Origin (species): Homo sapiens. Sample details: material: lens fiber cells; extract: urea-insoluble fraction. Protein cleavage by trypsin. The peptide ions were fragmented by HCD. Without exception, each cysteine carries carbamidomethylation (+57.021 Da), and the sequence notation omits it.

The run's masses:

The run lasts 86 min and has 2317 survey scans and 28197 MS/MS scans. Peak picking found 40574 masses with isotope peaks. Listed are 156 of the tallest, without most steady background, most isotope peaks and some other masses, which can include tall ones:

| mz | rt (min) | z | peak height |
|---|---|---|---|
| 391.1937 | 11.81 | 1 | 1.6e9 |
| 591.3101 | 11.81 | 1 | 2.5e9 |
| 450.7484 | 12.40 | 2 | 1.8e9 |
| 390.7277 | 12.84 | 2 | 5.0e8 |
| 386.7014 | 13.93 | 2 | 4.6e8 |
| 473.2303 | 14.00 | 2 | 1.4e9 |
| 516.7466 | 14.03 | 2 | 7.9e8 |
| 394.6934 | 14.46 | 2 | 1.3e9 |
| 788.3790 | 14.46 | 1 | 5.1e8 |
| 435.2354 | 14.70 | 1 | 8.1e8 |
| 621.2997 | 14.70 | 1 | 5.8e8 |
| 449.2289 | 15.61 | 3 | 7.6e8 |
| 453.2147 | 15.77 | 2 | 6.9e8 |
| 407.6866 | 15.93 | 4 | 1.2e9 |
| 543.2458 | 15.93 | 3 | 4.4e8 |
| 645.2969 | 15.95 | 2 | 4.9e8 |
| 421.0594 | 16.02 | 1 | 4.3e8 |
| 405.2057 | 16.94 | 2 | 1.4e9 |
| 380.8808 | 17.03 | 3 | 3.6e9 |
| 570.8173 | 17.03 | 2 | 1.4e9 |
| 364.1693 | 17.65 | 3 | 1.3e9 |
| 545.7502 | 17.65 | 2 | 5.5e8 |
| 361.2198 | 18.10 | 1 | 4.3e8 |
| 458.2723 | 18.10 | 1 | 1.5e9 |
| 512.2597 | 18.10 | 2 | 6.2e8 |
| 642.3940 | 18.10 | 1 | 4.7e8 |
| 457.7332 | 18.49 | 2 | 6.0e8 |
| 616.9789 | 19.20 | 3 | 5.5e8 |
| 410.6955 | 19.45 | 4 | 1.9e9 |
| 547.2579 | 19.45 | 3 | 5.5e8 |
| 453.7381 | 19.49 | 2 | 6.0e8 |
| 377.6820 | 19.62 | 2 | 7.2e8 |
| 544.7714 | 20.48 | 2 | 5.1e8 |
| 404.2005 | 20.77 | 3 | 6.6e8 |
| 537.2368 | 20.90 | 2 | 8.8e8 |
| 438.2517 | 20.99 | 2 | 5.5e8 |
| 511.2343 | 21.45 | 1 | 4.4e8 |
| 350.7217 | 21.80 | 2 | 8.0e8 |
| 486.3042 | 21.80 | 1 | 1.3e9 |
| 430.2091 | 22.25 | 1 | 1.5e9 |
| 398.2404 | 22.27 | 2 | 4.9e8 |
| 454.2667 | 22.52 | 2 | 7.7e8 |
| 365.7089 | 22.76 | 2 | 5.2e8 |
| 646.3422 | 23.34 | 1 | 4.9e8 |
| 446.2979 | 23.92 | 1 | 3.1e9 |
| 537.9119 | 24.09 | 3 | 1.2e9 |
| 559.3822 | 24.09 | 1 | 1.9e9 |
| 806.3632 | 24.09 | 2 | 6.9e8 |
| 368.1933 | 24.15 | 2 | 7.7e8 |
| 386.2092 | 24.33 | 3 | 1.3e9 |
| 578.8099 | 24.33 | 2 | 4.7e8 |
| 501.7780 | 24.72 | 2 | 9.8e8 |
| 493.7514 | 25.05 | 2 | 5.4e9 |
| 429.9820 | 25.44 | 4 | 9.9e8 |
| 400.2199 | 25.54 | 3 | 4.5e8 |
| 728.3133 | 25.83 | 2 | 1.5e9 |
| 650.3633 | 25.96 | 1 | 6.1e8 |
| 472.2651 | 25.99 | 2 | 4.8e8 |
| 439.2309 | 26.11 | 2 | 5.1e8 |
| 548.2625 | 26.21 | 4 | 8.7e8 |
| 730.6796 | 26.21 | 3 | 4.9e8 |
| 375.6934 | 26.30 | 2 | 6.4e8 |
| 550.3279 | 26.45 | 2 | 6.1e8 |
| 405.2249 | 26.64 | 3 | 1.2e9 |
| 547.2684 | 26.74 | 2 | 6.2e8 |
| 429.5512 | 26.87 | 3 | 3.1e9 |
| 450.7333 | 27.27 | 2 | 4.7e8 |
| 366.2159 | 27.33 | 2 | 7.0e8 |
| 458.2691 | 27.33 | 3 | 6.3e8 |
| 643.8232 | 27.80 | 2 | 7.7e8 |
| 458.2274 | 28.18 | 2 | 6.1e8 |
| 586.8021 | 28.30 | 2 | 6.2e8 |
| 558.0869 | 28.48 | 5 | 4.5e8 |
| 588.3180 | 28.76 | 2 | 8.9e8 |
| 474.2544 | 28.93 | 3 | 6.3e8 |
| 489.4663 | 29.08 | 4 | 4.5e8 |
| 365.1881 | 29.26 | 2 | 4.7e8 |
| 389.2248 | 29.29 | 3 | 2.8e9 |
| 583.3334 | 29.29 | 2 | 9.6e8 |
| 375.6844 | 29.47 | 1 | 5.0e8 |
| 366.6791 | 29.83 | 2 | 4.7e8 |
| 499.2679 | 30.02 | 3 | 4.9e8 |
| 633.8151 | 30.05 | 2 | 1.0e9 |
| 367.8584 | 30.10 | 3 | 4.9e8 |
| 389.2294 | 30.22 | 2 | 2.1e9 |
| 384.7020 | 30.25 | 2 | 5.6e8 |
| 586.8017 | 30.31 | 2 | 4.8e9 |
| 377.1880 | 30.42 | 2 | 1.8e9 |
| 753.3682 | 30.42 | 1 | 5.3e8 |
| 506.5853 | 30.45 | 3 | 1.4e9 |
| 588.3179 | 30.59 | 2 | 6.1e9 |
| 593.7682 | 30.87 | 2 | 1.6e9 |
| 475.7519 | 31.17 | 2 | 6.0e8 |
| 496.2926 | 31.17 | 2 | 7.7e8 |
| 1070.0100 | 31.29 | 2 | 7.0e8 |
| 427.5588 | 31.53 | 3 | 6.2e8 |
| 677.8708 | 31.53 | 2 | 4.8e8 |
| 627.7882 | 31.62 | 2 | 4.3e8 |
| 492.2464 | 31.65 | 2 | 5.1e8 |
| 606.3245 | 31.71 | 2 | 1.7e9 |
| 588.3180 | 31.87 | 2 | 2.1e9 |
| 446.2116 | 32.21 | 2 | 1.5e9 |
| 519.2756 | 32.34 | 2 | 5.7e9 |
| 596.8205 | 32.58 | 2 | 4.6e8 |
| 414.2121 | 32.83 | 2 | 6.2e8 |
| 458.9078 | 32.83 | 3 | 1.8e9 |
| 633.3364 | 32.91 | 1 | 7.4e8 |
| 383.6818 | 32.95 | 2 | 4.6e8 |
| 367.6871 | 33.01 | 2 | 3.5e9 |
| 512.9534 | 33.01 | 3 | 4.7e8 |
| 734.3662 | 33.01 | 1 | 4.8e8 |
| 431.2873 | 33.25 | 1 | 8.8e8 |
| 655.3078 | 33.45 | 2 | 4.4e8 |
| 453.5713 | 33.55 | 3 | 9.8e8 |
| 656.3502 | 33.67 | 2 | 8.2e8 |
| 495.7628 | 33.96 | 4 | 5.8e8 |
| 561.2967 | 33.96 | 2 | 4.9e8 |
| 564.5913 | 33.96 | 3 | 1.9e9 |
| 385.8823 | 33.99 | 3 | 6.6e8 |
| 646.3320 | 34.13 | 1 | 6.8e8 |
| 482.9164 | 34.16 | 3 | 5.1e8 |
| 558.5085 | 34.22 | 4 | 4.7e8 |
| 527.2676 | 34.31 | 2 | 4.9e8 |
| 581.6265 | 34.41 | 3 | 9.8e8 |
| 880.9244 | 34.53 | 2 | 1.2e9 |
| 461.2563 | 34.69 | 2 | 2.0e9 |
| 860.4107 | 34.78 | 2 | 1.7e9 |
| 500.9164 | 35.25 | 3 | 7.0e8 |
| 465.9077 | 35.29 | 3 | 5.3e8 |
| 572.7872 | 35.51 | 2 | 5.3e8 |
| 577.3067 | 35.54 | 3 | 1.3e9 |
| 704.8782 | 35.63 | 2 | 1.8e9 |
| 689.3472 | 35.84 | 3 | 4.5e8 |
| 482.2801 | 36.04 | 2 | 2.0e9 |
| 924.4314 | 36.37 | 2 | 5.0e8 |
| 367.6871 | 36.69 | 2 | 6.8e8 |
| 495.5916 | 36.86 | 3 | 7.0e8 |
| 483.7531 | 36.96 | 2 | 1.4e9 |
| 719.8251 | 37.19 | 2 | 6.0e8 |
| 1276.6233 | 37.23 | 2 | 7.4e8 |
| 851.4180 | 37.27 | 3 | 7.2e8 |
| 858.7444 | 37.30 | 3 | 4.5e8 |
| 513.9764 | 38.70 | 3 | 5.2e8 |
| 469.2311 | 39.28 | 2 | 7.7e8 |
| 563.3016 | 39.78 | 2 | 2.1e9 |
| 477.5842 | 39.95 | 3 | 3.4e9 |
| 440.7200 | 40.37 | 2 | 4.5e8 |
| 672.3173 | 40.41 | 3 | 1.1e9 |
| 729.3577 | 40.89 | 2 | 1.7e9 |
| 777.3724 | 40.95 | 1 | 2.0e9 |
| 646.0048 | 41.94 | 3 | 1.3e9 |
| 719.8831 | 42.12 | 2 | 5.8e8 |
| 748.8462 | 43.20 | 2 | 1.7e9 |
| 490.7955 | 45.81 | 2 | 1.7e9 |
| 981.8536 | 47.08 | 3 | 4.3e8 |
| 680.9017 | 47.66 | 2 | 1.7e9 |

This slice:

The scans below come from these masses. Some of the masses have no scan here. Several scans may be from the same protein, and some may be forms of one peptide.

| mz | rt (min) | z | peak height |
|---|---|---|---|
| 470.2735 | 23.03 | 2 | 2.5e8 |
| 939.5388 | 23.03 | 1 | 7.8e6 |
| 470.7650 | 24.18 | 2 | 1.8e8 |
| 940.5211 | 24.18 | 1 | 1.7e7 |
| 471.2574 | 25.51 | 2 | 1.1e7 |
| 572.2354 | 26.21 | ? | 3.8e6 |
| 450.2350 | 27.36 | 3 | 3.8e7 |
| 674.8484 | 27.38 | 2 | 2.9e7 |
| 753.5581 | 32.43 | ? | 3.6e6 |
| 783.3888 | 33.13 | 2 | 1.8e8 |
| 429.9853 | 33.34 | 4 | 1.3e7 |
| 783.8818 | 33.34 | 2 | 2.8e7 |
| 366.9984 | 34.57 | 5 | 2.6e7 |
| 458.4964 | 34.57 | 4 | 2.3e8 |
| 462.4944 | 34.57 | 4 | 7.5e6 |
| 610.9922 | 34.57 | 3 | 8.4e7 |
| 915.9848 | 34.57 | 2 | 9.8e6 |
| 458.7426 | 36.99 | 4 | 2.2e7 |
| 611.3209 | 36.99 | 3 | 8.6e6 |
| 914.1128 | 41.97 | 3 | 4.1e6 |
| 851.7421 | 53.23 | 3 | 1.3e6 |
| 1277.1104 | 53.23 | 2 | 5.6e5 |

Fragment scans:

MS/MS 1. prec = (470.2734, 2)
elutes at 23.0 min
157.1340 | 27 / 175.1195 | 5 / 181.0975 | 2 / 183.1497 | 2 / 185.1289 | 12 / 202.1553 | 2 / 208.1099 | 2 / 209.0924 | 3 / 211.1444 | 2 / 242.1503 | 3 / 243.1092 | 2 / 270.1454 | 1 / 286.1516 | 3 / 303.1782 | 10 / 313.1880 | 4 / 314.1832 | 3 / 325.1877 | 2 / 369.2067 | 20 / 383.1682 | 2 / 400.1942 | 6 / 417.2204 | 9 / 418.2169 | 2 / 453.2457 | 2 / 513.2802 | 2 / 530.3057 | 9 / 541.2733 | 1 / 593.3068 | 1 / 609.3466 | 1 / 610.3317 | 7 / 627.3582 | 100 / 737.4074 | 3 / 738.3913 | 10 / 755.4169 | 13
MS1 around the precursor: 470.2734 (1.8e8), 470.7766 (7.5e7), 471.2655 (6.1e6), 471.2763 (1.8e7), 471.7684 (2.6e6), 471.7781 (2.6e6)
Peaks accounted for:
y1 +R 175.1195
y2 +Q 303.1782
y3 +N 417.2204
y4 +L 530.3057
y5 +P 627.3582
y5++ 314.1832
y6 +Q 755.4169
b2 +AL 185.1289
b3 +Q 313.1880
y2-NH3 286.1516
y3-NH3 400.1942
y4-NH3 513.2802
y5-NH3 610.3317
y6-NH3 738.3913
a2 157.1340
PL-CO internal 183.1497
PL internal 211.1444
LQ internal 242.1503
NQ internal 243.1092
PLN internal 325.1877
QPLN internal 453.2457
Top candidate: ALQPLNQR [99%]

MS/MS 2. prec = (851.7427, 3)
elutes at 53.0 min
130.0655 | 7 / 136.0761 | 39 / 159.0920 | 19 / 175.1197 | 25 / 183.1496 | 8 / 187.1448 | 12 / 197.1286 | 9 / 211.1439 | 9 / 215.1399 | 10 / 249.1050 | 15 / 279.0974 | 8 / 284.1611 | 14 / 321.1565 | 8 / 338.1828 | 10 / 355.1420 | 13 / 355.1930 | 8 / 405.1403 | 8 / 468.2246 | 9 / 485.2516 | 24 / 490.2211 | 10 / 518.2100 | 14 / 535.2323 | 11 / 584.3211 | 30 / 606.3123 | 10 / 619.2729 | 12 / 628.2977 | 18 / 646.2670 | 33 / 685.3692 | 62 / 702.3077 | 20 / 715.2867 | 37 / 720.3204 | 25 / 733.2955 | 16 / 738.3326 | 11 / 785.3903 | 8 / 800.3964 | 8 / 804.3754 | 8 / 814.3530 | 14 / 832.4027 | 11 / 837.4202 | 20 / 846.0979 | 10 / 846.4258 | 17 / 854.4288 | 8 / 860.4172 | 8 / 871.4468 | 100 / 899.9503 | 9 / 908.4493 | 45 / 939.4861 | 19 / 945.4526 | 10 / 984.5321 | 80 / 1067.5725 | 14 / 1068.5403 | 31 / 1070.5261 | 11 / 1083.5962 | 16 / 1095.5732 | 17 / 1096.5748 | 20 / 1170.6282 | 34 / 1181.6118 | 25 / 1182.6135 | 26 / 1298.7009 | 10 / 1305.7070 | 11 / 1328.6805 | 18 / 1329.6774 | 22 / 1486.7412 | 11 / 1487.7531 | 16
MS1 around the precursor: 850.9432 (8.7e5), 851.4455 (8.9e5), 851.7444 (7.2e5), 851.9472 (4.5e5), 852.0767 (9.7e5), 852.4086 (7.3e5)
Peaks accounted for:
y1 +R 175.1197
y2 +Y 338.1828
y3 +F 485.2516
y4 +V 584.3211
y5 +T 685.3692
y6 +W 871.4468
y7 +L 984.5321
y8 +V 1083.5962
y9 +S 1170.6282
y10 +Q 1298.7009
y14++ 908.4493
b2 +YN[Deamidated] 279.0974
b7 738.3326
y2-NH3 321.1565
y3-NH3 468.2246
y6-NH3 854.4288
b4-H2O 405.1403
b6-H2O 619.2729
b7-H2O 720.3204
LT-CO internal 187.1448
LT-H2O internal 197.1286
LT internal 215.1399
PPC internal 355.1420
PPCY internal 518.2100
PPCYQ internal 646.2670
PPCYQS internal 733.2955
imm. Y 136.0761
imm. W 159.0920
Top candidate: YN[Deamidated]GSLTTPPCYQSVLWTVFYR [98%]

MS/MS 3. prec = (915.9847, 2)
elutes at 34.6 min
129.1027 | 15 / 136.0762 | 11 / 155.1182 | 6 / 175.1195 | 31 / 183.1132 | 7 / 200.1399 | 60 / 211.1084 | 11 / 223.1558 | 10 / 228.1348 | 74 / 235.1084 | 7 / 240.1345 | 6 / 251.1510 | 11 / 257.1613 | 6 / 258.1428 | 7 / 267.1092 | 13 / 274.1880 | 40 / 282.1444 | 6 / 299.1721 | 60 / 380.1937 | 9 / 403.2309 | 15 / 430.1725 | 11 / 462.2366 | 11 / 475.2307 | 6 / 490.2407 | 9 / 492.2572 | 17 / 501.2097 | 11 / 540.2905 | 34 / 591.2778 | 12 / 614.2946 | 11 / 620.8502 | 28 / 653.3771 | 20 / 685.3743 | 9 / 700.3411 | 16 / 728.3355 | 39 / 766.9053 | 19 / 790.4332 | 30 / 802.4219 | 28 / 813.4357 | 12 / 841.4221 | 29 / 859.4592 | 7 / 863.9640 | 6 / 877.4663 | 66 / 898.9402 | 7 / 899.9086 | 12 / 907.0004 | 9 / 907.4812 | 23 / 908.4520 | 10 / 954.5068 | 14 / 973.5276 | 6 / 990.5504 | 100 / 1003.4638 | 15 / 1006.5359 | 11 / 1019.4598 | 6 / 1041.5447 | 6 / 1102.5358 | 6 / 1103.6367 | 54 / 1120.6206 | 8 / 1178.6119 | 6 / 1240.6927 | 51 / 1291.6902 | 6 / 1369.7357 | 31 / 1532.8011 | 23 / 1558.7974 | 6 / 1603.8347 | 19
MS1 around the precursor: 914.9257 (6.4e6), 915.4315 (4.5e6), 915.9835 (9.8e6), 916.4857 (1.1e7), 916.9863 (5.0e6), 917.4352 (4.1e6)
Peaks accounted for:
y1 +R 175.1195
y2 +V 274.1880
y3 +E 403.2309
y4 +H 540.2905
y5 +L 653.3771
y6 +H 790.4332
y7 +S 877.4663
y8 +L 990.5504
y9 +I 1103.6367
y10 +H 1240.6927
y10++ 620.8502
y11 +E 1369.7357
y11++ 685.3743
y12 +Y 1532.8011
y12++ 766.9053
y13 +A 1603.8347
y13++ 802.4219
b2 +NI 228.1348
b3 +A 299.1721
b4 +Y 462.2366
b5 +E 591.2778
b6 +H 728.3355
b7 +I 841.4221
b8 +L 954.5068
b9 +S 1041.5447
b11 +HL 1291.6902
y2-NH3 257.1613
y7-H2O 859.4592
y8-NH3 973.5276
b2-NH3 211.1084
b3-NH3 282.1444
a2 200.1399
a6 700.3411
precursor-NH3++ 907.4812
HI-CO internal 223.1558
AY internal 235.1084
HI internal 251.1510
EH internal 267.1092
EHI internal 380.1937
YEH internal 430.1725
AYEH internal 501.2097
imm. Y 136.0762
Top candidate: NIAYEHILSHLHEVR [99%]

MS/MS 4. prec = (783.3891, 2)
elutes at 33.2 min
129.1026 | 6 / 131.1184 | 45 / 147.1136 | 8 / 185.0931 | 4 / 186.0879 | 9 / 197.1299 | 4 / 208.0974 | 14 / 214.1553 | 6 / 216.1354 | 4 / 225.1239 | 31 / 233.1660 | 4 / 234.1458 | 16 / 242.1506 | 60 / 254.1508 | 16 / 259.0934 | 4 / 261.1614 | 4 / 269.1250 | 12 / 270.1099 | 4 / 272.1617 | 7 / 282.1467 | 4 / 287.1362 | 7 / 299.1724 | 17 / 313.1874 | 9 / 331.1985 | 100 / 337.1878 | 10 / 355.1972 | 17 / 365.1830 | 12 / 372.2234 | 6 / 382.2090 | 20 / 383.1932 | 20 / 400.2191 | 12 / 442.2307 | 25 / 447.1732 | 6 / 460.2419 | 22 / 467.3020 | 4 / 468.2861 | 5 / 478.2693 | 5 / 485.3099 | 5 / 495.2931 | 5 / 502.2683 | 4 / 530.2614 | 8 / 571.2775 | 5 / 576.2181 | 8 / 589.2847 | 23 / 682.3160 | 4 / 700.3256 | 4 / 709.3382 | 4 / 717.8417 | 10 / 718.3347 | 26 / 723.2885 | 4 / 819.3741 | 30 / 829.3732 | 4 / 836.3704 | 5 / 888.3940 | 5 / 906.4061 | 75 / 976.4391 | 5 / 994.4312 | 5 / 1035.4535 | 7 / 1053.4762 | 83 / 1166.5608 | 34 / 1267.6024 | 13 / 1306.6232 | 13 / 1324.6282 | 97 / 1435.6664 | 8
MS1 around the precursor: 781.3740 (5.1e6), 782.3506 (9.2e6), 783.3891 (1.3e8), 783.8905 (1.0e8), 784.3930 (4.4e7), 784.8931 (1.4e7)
Peaks accounted for:
y1 +K 147.1136
y2 +S 234.1458
y3 +P 331.1985
y4 +E 460.2419
y5 +E 589.2847
y7 +TE 819.3741
y8 +S 906.4061
y9 +F 1053.4762
y10 +L 1166.5608
y11 +T 1267.6024
y12 +G 1324.6282
b2 +LQ 242.1506
b3 +G 299.1724
b4 +T 400.2191
y1-H2O 129.1026
y2-H2O 216.1354
y3-H2O 313.1874
y4-H2O 442.2307
y5-H2O 571.2775
y8-H2O 888.3940
y12-H2O 1306.6232
y13-NH3 1435.6664
y13-H2O++ 717.8417
b2-NH3 225.1239
b3-NH3 282.1467
b4-H2O 382.2090
b4-NH3 383.1932
b5-H2O 495.2931
a2 214.1553
a4 372.2234
PS internal 185.0931
QG internal 186.0879
LF-CO internal 233.1660
GTL-H2O internal 254.1508
EE internal 259.0934
LF internal 261.1614
QGT-H2O internal 269.1250
GTL internal 272.1617
QGT internal 287.1362
STEE internal 447.1732
Top candidate: LQGTLFSTEEEPSK [99%]

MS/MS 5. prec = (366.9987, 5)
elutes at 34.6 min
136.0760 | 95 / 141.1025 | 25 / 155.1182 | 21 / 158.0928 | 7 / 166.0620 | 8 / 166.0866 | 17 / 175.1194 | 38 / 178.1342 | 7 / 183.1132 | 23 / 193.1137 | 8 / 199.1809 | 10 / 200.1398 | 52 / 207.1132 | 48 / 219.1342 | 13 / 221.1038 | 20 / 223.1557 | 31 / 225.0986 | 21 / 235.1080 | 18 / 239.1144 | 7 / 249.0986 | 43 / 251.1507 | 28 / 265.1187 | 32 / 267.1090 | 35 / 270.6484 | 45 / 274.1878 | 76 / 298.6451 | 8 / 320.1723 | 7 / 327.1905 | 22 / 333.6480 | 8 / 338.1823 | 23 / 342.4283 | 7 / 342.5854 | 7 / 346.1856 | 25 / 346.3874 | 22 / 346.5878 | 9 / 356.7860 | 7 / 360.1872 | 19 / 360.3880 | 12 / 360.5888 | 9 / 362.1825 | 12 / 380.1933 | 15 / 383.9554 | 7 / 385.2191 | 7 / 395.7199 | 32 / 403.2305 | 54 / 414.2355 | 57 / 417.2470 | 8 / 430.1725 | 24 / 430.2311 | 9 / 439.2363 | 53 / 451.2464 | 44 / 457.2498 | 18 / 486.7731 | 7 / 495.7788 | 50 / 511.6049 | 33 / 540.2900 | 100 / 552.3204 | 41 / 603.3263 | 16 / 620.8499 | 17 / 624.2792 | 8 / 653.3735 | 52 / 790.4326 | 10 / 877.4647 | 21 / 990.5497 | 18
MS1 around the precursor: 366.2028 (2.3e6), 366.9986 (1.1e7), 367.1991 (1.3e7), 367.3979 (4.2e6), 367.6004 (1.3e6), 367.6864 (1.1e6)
Same neutral mass as scan 3, in a different charge state and at about the same time. Recurring here: scan 3's y2, y3, y4, y5, y6, y7, y8 and y10++.
Peaks accounted for:
y1 +R 175.1194
y2 +V 274.1878
y3 +E 403.2305
y4 +H 540.2900
y4++ 270.6484
y5 +L 653.3735
y5++ 327.1905
y6 +H 790.4326
y6++ 395.7199
y7 +S 877.4647
y7++ 439.2363
y8 +L 990.5497
y8++ 495.7788
y9++ +I 552.3204
y10++ +H 620.8499
y10+++ 414.2355
y11+++ +E 457.2498
y12+++ +Y 511.6049
y1-NH3 158.0928
y3-H2O 385.2191
y3-H2O++ 193.1137
y7-H2O++ 430.2311
y8-H2O++ 486.7731
a2 200.1398
AY-CO internal 207.1132
HI-CO internal 223.1557
SH internal 225.0986
AY internal 235.1080
EH-CO internal 239.1144
EH-H2O internal 249.0986
HI internal 251.1507
EH internal 267.1090
LSH-H2O internal 320.1723
LSH internal 338.1823
EHI-H2O internal 362.1825
EHI internal 380.1933
YEH internal 430.1725
imm. Y 136.0760
Top candidate: NIAYEHILSHLHEVR [99%]

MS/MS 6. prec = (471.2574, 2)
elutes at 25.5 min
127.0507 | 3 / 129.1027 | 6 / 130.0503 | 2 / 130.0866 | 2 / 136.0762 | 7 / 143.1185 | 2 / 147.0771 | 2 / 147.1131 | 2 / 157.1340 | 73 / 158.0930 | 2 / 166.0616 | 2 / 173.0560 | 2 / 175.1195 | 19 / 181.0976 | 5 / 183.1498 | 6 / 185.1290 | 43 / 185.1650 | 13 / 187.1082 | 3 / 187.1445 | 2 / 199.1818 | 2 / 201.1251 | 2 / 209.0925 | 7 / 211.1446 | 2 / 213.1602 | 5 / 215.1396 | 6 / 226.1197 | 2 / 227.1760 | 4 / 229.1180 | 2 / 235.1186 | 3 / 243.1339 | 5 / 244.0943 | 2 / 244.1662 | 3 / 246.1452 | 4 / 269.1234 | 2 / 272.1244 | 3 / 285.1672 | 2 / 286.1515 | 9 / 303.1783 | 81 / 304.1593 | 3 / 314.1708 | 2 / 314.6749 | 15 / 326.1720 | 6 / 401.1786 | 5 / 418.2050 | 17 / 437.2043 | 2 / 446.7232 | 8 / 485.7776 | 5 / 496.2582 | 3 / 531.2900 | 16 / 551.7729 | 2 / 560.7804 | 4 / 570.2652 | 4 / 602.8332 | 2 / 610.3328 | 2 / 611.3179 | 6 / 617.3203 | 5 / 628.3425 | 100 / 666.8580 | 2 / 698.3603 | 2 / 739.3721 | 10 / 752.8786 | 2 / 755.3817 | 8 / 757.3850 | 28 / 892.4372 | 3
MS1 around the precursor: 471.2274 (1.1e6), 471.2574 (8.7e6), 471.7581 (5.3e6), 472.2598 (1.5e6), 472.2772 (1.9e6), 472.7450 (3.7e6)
Relative to scan 1, the neutral mass is about 1.97 Da heavier. Recurring here: that scan's b2, y1 and y2. Moved by the same mass: scan 1's y6 to 757.3850.
Peaks accounted for:
y1 +R 175.1195
y2 +Q 303.1783
y3 +N[Deamidated] 418.2050
y4 +L 531.2900
y5 +P 628.3425
y5++ 314.6749
y6 +Q[Deamidated] 757.3850
b2 +AL 185.1290
b3 +Q[Deamidated] 314.1708
y1-NH3 158.0930
y2-H2O 285.1672
y2-NH3 286.1515
y3-NH3 401.1786
y5-NH3 611.3179
a2 157.1340
PL-CO internal 183.1498
LN[Deamidated]-CO internal 201.1251
PL internal 211.1446
LQ[Deamidated]-CO internal 215.1396
LN[Deamidated] internal 229.1180
LQ[Deamidated] internal 243.1339
N[Deamidated]Q internal 244.0943
PLN[Deamidated] internal 326.1720
Top candidate: ALQ[Deamidated]PLN[Deamidated]QR [99%]

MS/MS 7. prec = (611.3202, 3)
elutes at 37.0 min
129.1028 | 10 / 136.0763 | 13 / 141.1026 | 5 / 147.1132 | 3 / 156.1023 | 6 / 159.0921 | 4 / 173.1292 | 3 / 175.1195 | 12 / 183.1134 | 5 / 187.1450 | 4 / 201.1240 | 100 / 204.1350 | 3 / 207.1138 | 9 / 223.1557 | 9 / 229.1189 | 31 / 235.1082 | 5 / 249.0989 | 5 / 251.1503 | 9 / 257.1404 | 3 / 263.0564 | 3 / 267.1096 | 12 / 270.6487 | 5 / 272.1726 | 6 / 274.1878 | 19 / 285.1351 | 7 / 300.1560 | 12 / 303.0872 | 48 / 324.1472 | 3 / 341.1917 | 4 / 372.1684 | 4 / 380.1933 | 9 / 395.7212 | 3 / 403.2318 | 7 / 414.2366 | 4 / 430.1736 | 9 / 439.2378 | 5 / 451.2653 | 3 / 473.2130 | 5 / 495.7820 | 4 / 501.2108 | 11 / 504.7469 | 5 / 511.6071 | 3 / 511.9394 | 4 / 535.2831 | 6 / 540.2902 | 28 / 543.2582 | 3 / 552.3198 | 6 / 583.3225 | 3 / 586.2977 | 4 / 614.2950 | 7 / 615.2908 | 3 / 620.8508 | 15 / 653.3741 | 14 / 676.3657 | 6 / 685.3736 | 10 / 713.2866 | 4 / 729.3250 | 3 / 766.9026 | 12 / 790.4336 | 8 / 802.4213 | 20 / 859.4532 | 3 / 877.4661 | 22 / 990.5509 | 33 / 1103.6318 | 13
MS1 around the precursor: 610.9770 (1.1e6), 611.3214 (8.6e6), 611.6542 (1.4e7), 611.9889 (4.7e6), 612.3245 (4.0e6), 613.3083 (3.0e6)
Against scan 5, the neutral mass is about 0.98 Da heavier. The peaks in common include that scan's y6++, y7, y7++, y8, y8++, y9++, y10++ and y12+++.
Peaks accounted for:
y1 +R 175.1195
y2 +V 274.1878
y3 +E 403.2318
y4 +H 540.2902
y4++ 270.6487
y5 +L 653.3741
y6 +H 790.4336
y6++ 395.7212
y7 +S 877.4661
y7++ 439.2378
y8 +L 990.5509
y8++ 495.7820
y9 +I 1103.6318
y9++ 552.3198
y10++ +H 620.8508
y11++ +E 685.3736
y12++ +Y 766.9026
y12+++ 511.6071
y13++ +A 802.4213
y13+++ 535.2831
b2 +N[Deamidated]I 229.1189
b3 +A 300.1560
b6 +YEH 729.3250
y7-H2O 859.4532
y11-H2O++ 676.3657
a2 201.1240
AY-CO internal 207.1138
HI-CO internal 223.1557
AY internal 235.1082
EH-H2O internal 249.0989
HI internal 251.1503
EH internal 267.1096
EHI internal 380.1933
YEH internal 430.1736
HILS internal 451.2653
AYEH internal 501.2108
YEHI internal 543.2582
imm. Y 136.0763
y12+++ 13C 511.9394
Top candidate: N[Deamidated]IAYEHILSHLHEVR [98%]

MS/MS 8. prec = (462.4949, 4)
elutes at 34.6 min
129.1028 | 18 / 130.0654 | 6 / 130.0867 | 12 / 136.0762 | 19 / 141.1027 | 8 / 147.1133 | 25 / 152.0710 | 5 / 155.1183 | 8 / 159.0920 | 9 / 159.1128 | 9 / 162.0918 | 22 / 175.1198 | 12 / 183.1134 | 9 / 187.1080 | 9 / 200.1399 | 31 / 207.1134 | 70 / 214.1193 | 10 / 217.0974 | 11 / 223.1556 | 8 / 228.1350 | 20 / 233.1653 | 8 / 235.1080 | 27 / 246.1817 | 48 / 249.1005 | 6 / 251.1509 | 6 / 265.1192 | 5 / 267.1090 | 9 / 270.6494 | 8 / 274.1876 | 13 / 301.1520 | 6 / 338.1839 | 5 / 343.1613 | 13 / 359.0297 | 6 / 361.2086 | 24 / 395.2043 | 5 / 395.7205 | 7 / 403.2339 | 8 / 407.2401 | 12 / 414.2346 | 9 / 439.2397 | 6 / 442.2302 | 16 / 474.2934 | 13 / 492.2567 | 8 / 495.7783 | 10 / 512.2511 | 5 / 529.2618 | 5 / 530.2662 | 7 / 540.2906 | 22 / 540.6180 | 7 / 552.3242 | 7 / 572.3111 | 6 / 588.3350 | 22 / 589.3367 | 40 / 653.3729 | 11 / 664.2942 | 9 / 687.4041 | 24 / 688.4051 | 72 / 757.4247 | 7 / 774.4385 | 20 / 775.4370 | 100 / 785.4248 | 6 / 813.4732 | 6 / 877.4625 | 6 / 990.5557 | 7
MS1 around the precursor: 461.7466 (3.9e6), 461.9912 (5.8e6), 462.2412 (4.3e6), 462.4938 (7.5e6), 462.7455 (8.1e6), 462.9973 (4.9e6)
Against scan 5, this peptide measures about 15.99 Da heavier. Recurring here: that scan's y4++, y5, y6++, y7, y7++, y8, y8++ and y9++.
Peaks accounted for:
y1 +R 175.1198
y2 +V 274.1876
y3 +E 403.2339
y4 +H 540.2906
y4++ 270.6494
y5 +L 653.3729
y6++ +H 395.7205
y7 +S 877.4625
y7++ 439.2397
y8 +L 990.5557
y8++ 495.7783
y9++ +I 552.3242
y13+++ 540.6180
b2 +NI 228.1350
b9++ 529.2618
a2 200.1399
LSH internal 338.1839
imm. Y 136.0762
Top candidate: NIAYEH[Oxidation]ILSHLHEVR [70%]

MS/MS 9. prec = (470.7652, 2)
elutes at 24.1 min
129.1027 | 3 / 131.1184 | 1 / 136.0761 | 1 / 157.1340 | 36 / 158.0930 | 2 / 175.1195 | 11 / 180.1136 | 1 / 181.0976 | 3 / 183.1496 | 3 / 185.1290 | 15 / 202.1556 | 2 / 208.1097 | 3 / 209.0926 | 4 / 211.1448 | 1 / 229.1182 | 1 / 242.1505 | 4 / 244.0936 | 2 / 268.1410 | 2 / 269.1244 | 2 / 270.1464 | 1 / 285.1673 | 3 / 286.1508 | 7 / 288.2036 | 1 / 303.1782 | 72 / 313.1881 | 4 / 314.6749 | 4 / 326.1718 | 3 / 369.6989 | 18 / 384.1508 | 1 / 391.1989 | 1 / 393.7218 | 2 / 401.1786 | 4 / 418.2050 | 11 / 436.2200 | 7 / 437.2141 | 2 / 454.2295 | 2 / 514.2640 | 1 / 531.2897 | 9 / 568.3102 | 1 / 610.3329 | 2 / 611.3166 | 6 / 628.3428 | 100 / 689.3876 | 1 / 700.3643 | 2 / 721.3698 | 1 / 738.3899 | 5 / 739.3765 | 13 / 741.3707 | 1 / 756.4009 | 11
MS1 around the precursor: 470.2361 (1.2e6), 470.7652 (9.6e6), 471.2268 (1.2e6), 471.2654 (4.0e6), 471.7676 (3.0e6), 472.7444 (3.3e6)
Relative to scan 6, this peptide measures about 0.98 Da lighter. Shared peaks include scan 6's b2, y1, y2, y3, y4, y5 and y5++. Shifted by that mass: scan 6's b3 to 313.1881, y6 to 756.4009.
Peaks accounted for:
y1 +R 175.1195
y2 +Q 303.1782
y3 +N[Deamidated] 418.2050
y4 +L 531.2897
y5 +P 628.3428
y5++ 314.6749
y6 +Q 756.4009
b2 +AL 185.1290
b3 +Q 313.1881
y1-NH3 158.0930
y2-H2O 285.1673
y2-NH3 286.1508
y3-NH3 401.1786
y4-NH3 514.2640
y5-NH3 611.3166
y6-NH3 739.3765
a2 157.1340
PL-CO internal 183.1496
PL internal 211.1448
LN[Deamidated] internal 229.1182
LQ internal 242.1505
N[Deamidated]Q internal 244.0936
PLN[Deamidated] internal 326.1718
QPLN[Deamidated] internal 454.2295
Top candidate: ALQPLN[Deamidated]QR [99%]

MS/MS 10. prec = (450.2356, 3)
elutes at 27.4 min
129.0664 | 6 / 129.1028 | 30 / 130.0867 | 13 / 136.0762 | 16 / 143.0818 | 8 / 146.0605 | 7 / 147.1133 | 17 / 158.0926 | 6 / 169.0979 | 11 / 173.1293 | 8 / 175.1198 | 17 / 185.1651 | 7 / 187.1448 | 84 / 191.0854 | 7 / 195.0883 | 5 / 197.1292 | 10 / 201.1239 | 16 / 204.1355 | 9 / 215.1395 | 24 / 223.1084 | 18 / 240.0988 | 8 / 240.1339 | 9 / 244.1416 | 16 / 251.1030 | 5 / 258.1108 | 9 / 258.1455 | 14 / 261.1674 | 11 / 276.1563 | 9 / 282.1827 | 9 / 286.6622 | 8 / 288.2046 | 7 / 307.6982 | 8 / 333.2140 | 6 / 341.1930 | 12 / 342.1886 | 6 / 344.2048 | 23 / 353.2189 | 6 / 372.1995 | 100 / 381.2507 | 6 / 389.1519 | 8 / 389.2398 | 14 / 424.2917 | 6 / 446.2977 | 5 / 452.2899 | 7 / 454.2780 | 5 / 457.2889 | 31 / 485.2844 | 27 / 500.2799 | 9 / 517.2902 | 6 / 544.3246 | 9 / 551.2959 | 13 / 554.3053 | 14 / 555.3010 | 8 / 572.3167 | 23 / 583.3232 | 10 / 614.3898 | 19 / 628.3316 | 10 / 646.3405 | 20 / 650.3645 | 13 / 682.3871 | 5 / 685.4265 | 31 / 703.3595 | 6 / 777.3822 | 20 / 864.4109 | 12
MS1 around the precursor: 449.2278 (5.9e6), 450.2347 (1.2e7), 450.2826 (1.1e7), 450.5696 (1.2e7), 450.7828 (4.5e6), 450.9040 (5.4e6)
Peaks accounted for:
y1 +K 147.1133
y2 +E 276.1563
y3 +L 389.2398
y5 +EQ 646.3405
y6 +M 777.3822
y7 +S 864.4109
b2 +RS 244.1416
b3 +Q 372.1995
b4 +I 485.2844
b5 +S 572.3167
b5++ 286.6622
b6 +M 703.3595
y1-H2O 129.1028
y1-NH3 130.0867
y2-H2O 258.1455
y5-H2O 628.3316
b5-H2O 554.3053
a3 344.2048
a4 457.2889
a5 544.3246
MEQ internal 389.1519
Top candidate: RSQISMEQLEK [99%]

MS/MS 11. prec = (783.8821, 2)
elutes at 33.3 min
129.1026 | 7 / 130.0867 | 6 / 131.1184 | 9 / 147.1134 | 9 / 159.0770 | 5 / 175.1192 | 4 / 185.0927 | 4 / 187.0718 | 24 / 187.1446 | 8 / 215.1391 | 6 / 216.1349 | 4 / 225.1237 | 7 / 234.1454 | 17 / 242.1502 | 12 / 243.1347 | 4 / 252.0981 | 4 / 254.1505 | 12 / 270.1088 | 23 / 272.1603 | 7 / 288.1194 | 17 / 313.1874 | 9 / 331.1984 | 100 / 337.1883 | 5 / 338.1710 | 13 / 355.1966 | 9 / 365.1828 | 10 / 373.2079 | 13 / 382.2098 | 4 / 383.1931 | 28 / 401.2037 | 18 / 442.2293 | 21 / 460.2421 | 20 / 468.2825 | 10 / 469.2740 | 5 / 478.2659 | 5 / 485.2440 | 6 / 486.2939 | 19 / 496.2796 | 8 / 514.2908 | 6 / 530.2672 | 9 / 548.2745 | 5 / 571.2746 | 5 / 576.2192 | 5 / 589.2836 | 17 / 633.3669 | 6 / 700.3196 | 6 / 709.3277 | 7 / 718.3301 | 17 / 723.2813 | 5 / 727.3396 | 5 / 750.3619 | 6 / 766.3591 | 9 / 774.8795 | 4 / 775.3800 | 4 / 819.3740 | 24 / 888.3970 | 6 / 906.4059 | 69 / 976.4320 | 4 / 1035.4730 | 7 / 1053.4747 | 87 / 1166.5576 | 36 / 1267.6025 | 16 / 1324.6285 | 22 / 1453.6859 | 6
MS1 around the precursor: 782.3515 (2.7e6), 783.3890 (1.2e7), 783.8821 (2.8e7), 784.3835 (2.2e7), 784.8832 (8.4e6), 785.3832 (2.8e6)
Compared with scan 4, this peptide measures about 0.99 Da heavier. Shared peaks include that scan's y4, y5, y7, y8, y9, y10, y11 and y12. Shifted by that mass: scan 4's b2 to 243.1347, b4 to 401.2037.
Peaks accounted for:
y1 +K 147.1134
y2 +S 234.1454
y3 +P 331.1984
y4 +E 460.2421
y5 +E 589.2836
y6 +E 718.3301
y7 +T 819.3740
y8 +S 906.4059
y9 +F 1053.4747
y10 +L 1166.5576
y11 +T 1267.6025
y12 +G 1324.6285
y13++ +Q[Deamidated] 727.3396
b2 +LQ[Deamidated] 243.1347
b4 +GT 401.2037
b5 +L 514.2908
y1-H2O 129.1026
y1-NH3 130.0867
y2-H2O 216.1349
y3-H2O 313.1874
y4-H2O 442.2293
y5-H2O 571.2746
y6-H2O 700.3196
y8-H2O 888.3970
y9-H2O 1035.4730
b2-H2O 225.1237
b4-H2O 383.1931
b5-H2O 496.2796
a2 215.1391
a3 272.1603
a4 373.2079
a5 486.2939
precursor-H2O++ 774.8795
GT internal 159.0770
PS internal 185.0927
Q[Deamidated]G internal 187.0718
Q[Deamidated]GT-H2O internal 270.1088
Q[Deamidated]GT internal 288.1194
precursor-H2O++ 13C 775.3800
Top candidate: LQ[Deamidated]GTLFSTEEEPSK [99%]

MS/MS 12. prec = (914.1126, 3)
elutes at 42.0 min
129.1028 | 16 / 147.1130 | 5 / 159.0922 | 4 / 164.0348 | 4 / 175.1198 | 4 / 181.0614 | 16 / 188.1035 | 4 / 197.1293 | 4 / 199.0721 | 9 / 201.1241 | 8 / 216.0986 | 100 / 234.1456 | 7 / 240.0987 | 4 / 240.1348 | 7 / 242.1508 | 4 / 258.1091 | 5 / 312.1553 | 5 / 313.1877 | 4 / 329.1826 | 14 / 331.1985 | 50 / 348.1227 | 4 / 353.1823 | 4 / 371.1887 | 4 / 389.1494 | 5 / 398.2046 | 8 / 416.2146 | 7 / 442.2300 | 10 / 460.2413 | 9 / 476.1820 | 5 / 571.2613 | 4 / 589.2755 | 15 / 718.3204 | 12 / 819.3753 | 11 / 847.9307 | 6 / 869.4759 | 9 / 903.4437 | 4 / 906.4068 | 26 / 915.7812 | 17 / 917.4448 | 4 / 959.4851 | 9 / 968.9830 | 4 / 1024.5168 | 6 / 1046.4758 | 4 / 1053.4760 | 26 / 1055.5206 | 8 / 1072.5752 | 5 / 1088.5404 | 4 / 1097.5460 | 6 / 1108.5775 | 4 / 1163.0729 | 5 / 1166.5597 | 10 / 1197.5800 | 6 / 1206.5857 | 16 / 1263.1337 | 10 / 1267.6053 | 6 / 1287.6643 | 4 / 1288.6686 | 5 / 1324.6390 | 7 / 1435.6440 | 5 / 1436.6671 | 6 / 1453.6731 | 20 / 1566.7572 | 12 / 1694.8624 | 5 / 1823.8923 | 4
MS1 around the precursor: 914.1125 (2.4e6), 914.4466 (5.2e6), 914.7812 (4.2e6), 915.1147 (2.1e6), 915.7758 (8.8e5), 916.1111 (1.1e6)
Against scan 11, this peptide measures about 1173.57 Da heavier. The peaks in common include scan 11's y4, y6, y7, y8, y9, y10, y11 and y12.
Peaks accounted for:
y1 +K 147.1130
y2 +S 234.1456
y3 +P 331.1985
y4 +E 460.2413
y6 +EE 718.3204
y7 +T 819.3753
y8 +S 906.4068
y9 +F 1053.4760
y10 +L 1166.5597
y11 +T 1267.6053
y12 +G 1324.6390
y13 +Q[Deamidated] 1453.6731
y14 +L 1566.7572
y15 +K 1694.8624
y15++ 847.9307
y16 +E 1823.8923
y19++ +EQL 1097.5460
y20++ +M 1163.0729
y21++ +S 1206.5857
y22++ +I 1263.1337
b2 +SQ 216.0986
b3 +I 329.1826
b4 +S 416.2146
b8 917.4448
b9 +E 1046.4758
b11 +KL 1287.6643
y1-H2O 129.1028
y3-H2O 313.1877
y4-H2O 442.2300
y16-H2O++ 903.4437
y18-NH3++ 1024.5168
y19-H2O++ 1088.5404
y21-H2O++ 1197.5800
b2-NH3 199.0721
b3-NH3 312.1553
b4-H2O 398.2046
a2 188.1035
IS internal 201.1241
EQ-H2O internal 240.0987
QI internal 242.1508
EQ internal 258.1091
SME internal 348.1227
MEQ internal 389.1494
SMEQ internal 476.1820
b11 13C 1288.6686
Top candidate: SQISMEQLEKLQ[Deamidated]GTLFSTEEEPSK [99%]

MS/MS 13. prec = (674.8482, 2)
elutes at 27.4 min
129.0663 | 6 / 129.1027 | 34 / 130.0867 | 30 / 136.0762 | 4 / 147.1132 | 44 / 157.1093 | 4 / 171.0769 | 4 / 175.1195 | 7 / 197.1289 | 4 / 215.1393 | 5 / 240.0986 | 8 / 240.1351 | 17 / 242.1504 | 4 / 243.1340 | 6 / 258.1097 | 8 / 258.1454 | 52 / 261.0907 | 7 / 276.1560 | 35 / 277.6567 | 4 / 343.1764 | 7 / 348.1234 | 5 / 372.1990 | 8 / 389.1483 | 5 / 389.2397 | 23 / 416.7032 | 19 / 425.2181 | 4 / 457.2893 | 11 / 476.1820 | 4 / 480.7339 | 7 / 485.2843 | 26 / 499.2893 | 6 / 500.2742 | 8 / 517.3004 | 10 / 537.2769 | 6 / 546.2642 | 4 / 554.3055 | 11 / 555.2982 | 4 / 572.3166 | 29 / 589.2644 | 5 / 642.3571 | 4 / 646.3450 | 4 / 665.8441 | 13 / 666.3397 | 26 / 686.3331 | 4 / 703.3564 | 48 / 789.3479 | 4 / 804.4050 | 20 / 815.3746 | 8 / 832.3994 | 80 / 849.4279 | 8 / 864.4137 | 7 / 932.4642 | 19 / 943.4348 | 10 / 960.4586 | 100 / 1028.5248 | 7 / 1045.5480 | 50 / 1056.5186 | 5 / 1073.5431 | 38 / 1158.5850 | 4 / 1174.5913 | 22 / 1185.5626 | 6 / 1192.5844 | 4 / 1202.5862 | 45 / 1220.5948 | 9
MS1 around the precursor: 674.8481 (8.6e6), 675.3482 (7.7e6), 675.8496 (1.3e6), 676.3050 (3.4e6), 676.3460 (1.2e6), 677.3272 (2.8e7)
The same neutral mass as scan 10, at another charge and at about the same time. Shared peaks include scan 10's b4, b5, b6, y1, y2, y3, y5 and y7.
Peaks accounted for:
y1 +K 147.1132
y2 +E 276.1560
y3 +L 389.2397
y4 +Q 517.3004
y5 +E 646.3450
y7 +SM 864.4137
y10 +SQI 1192.5844
b3 +RSQ 372.1990
b4 +I 485.2843
b5 +S 572.3166
b6 +M 703.3564
b7 +E 832.3994
b7++ 416.7032
b8 +Q 960.4586
b8++ 480.7339
b9 +L 1073.5431
b9++ 537.2769
b10 +E 1202.5862
y1-H2O 129.1027
y1-NH3 130.0867
y2-H2O 258.1454
y4-H2O 499.2893
y4-NH3 500.2742
b5-H2O 554.3055
b5-H2O++ 277.6567
b6-NH3 686.3331
b6-H2O++ 343.1764
b7-NH3 815.3746
b8-NH3 943.4348
b9-NH3 1056.5186
b10-NH3 1185.5626
a4 457.2893
a7 804.4050
a8 932.4642
a9 1045.5480
a10 1174.5913
precursor-H2O++ 665.8441
precursor-NH3++ 666.3397
LE-CO internal 215.1393
EQ-H2O internal 240.0986
QI internal 242.1504
LE internal 243.1340
EQ internal 258.1097
ME internal 261.0907
SME internal 348.1234
MEQ internal 389.1483
SMEQ internal 476.1820
Top candidate: RSQISMEQLEK [99%]

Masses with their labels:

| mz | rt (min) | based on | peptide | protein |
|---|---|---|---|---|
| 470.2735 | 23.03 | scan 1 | ALQPLNQR | CA14 |
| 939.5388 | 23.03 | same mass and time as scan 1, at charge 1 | ALQPLNQR | CA14 |
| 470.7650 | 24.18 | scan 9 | ALQPLN[Deamidated]QR | CA14 |
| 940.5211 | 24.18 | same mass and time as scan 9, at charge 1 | ALQPLN[Deamidated]QR | CA14 |
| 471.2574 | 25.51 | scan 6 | ALQ[Deamidated]PLN[Deamidated]QR | CA14 |
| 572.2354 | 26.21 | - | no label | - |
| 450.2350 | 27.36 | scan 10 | RSQISMEQLEK | CA14 |
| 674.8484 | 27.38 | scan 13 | RSQISMEQLEK | CA14 |
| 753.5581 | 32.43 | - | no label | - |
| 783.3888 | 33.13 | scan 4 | LQGTLFSTEEEPSK | CA14 |
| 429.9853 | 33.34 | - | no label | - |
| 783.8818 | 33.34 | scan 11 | LQ[Deamidated]GTLFSTEEEPSK | CA14 |
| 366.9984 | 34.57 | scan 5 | NIAYEHILSHLHEVR | CA14 |
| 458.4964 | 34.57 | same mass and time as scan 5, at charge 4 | NIAYEHILSHLHEVR | CA14 |
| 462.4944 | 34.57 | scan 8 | NIAYEH[Oxidation]ILSHLHEVR (uncertain) | CA14, if the peptide is right |
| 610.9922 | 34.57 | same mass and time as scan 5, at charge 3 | NIAYEHILSHLHEVR | CA14 |
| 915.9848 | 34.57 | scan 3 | NIAYEHILSHLHEVR | CA14 |
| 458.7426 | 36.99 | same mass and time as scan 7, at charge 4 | N[Deamidated]IAYEHILSHLHEVR | CA14 |
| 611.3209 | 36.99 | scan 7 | N[Deamidated]IAYEHILSHLHEVR | CA14 |
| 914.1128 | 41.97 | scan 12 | SQISMEQLEKLQ[Deamidated]GTLFSTEEEPSK | CA14 |
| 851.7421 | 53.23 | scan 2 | YN[Deamidated]GSLTTPPCYQSVLWTVFYR | CA14 |
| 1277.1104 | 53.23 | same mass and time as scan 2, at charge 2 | YN[Deamidated]GSLTTPPCYQSVLWTVFYR | CA14 |

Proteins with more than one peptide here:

- Scans 1, 2, 3, 4, 5, 6, 7, 9, 10, 11, 12 and 13: 6 peptides of Carbonic anhydrase 14 (CA14, Q9ULX7). These scans cover residues 171-185, 212-257 and 265-272 of its 337 residues. Scan 8 may belong here too.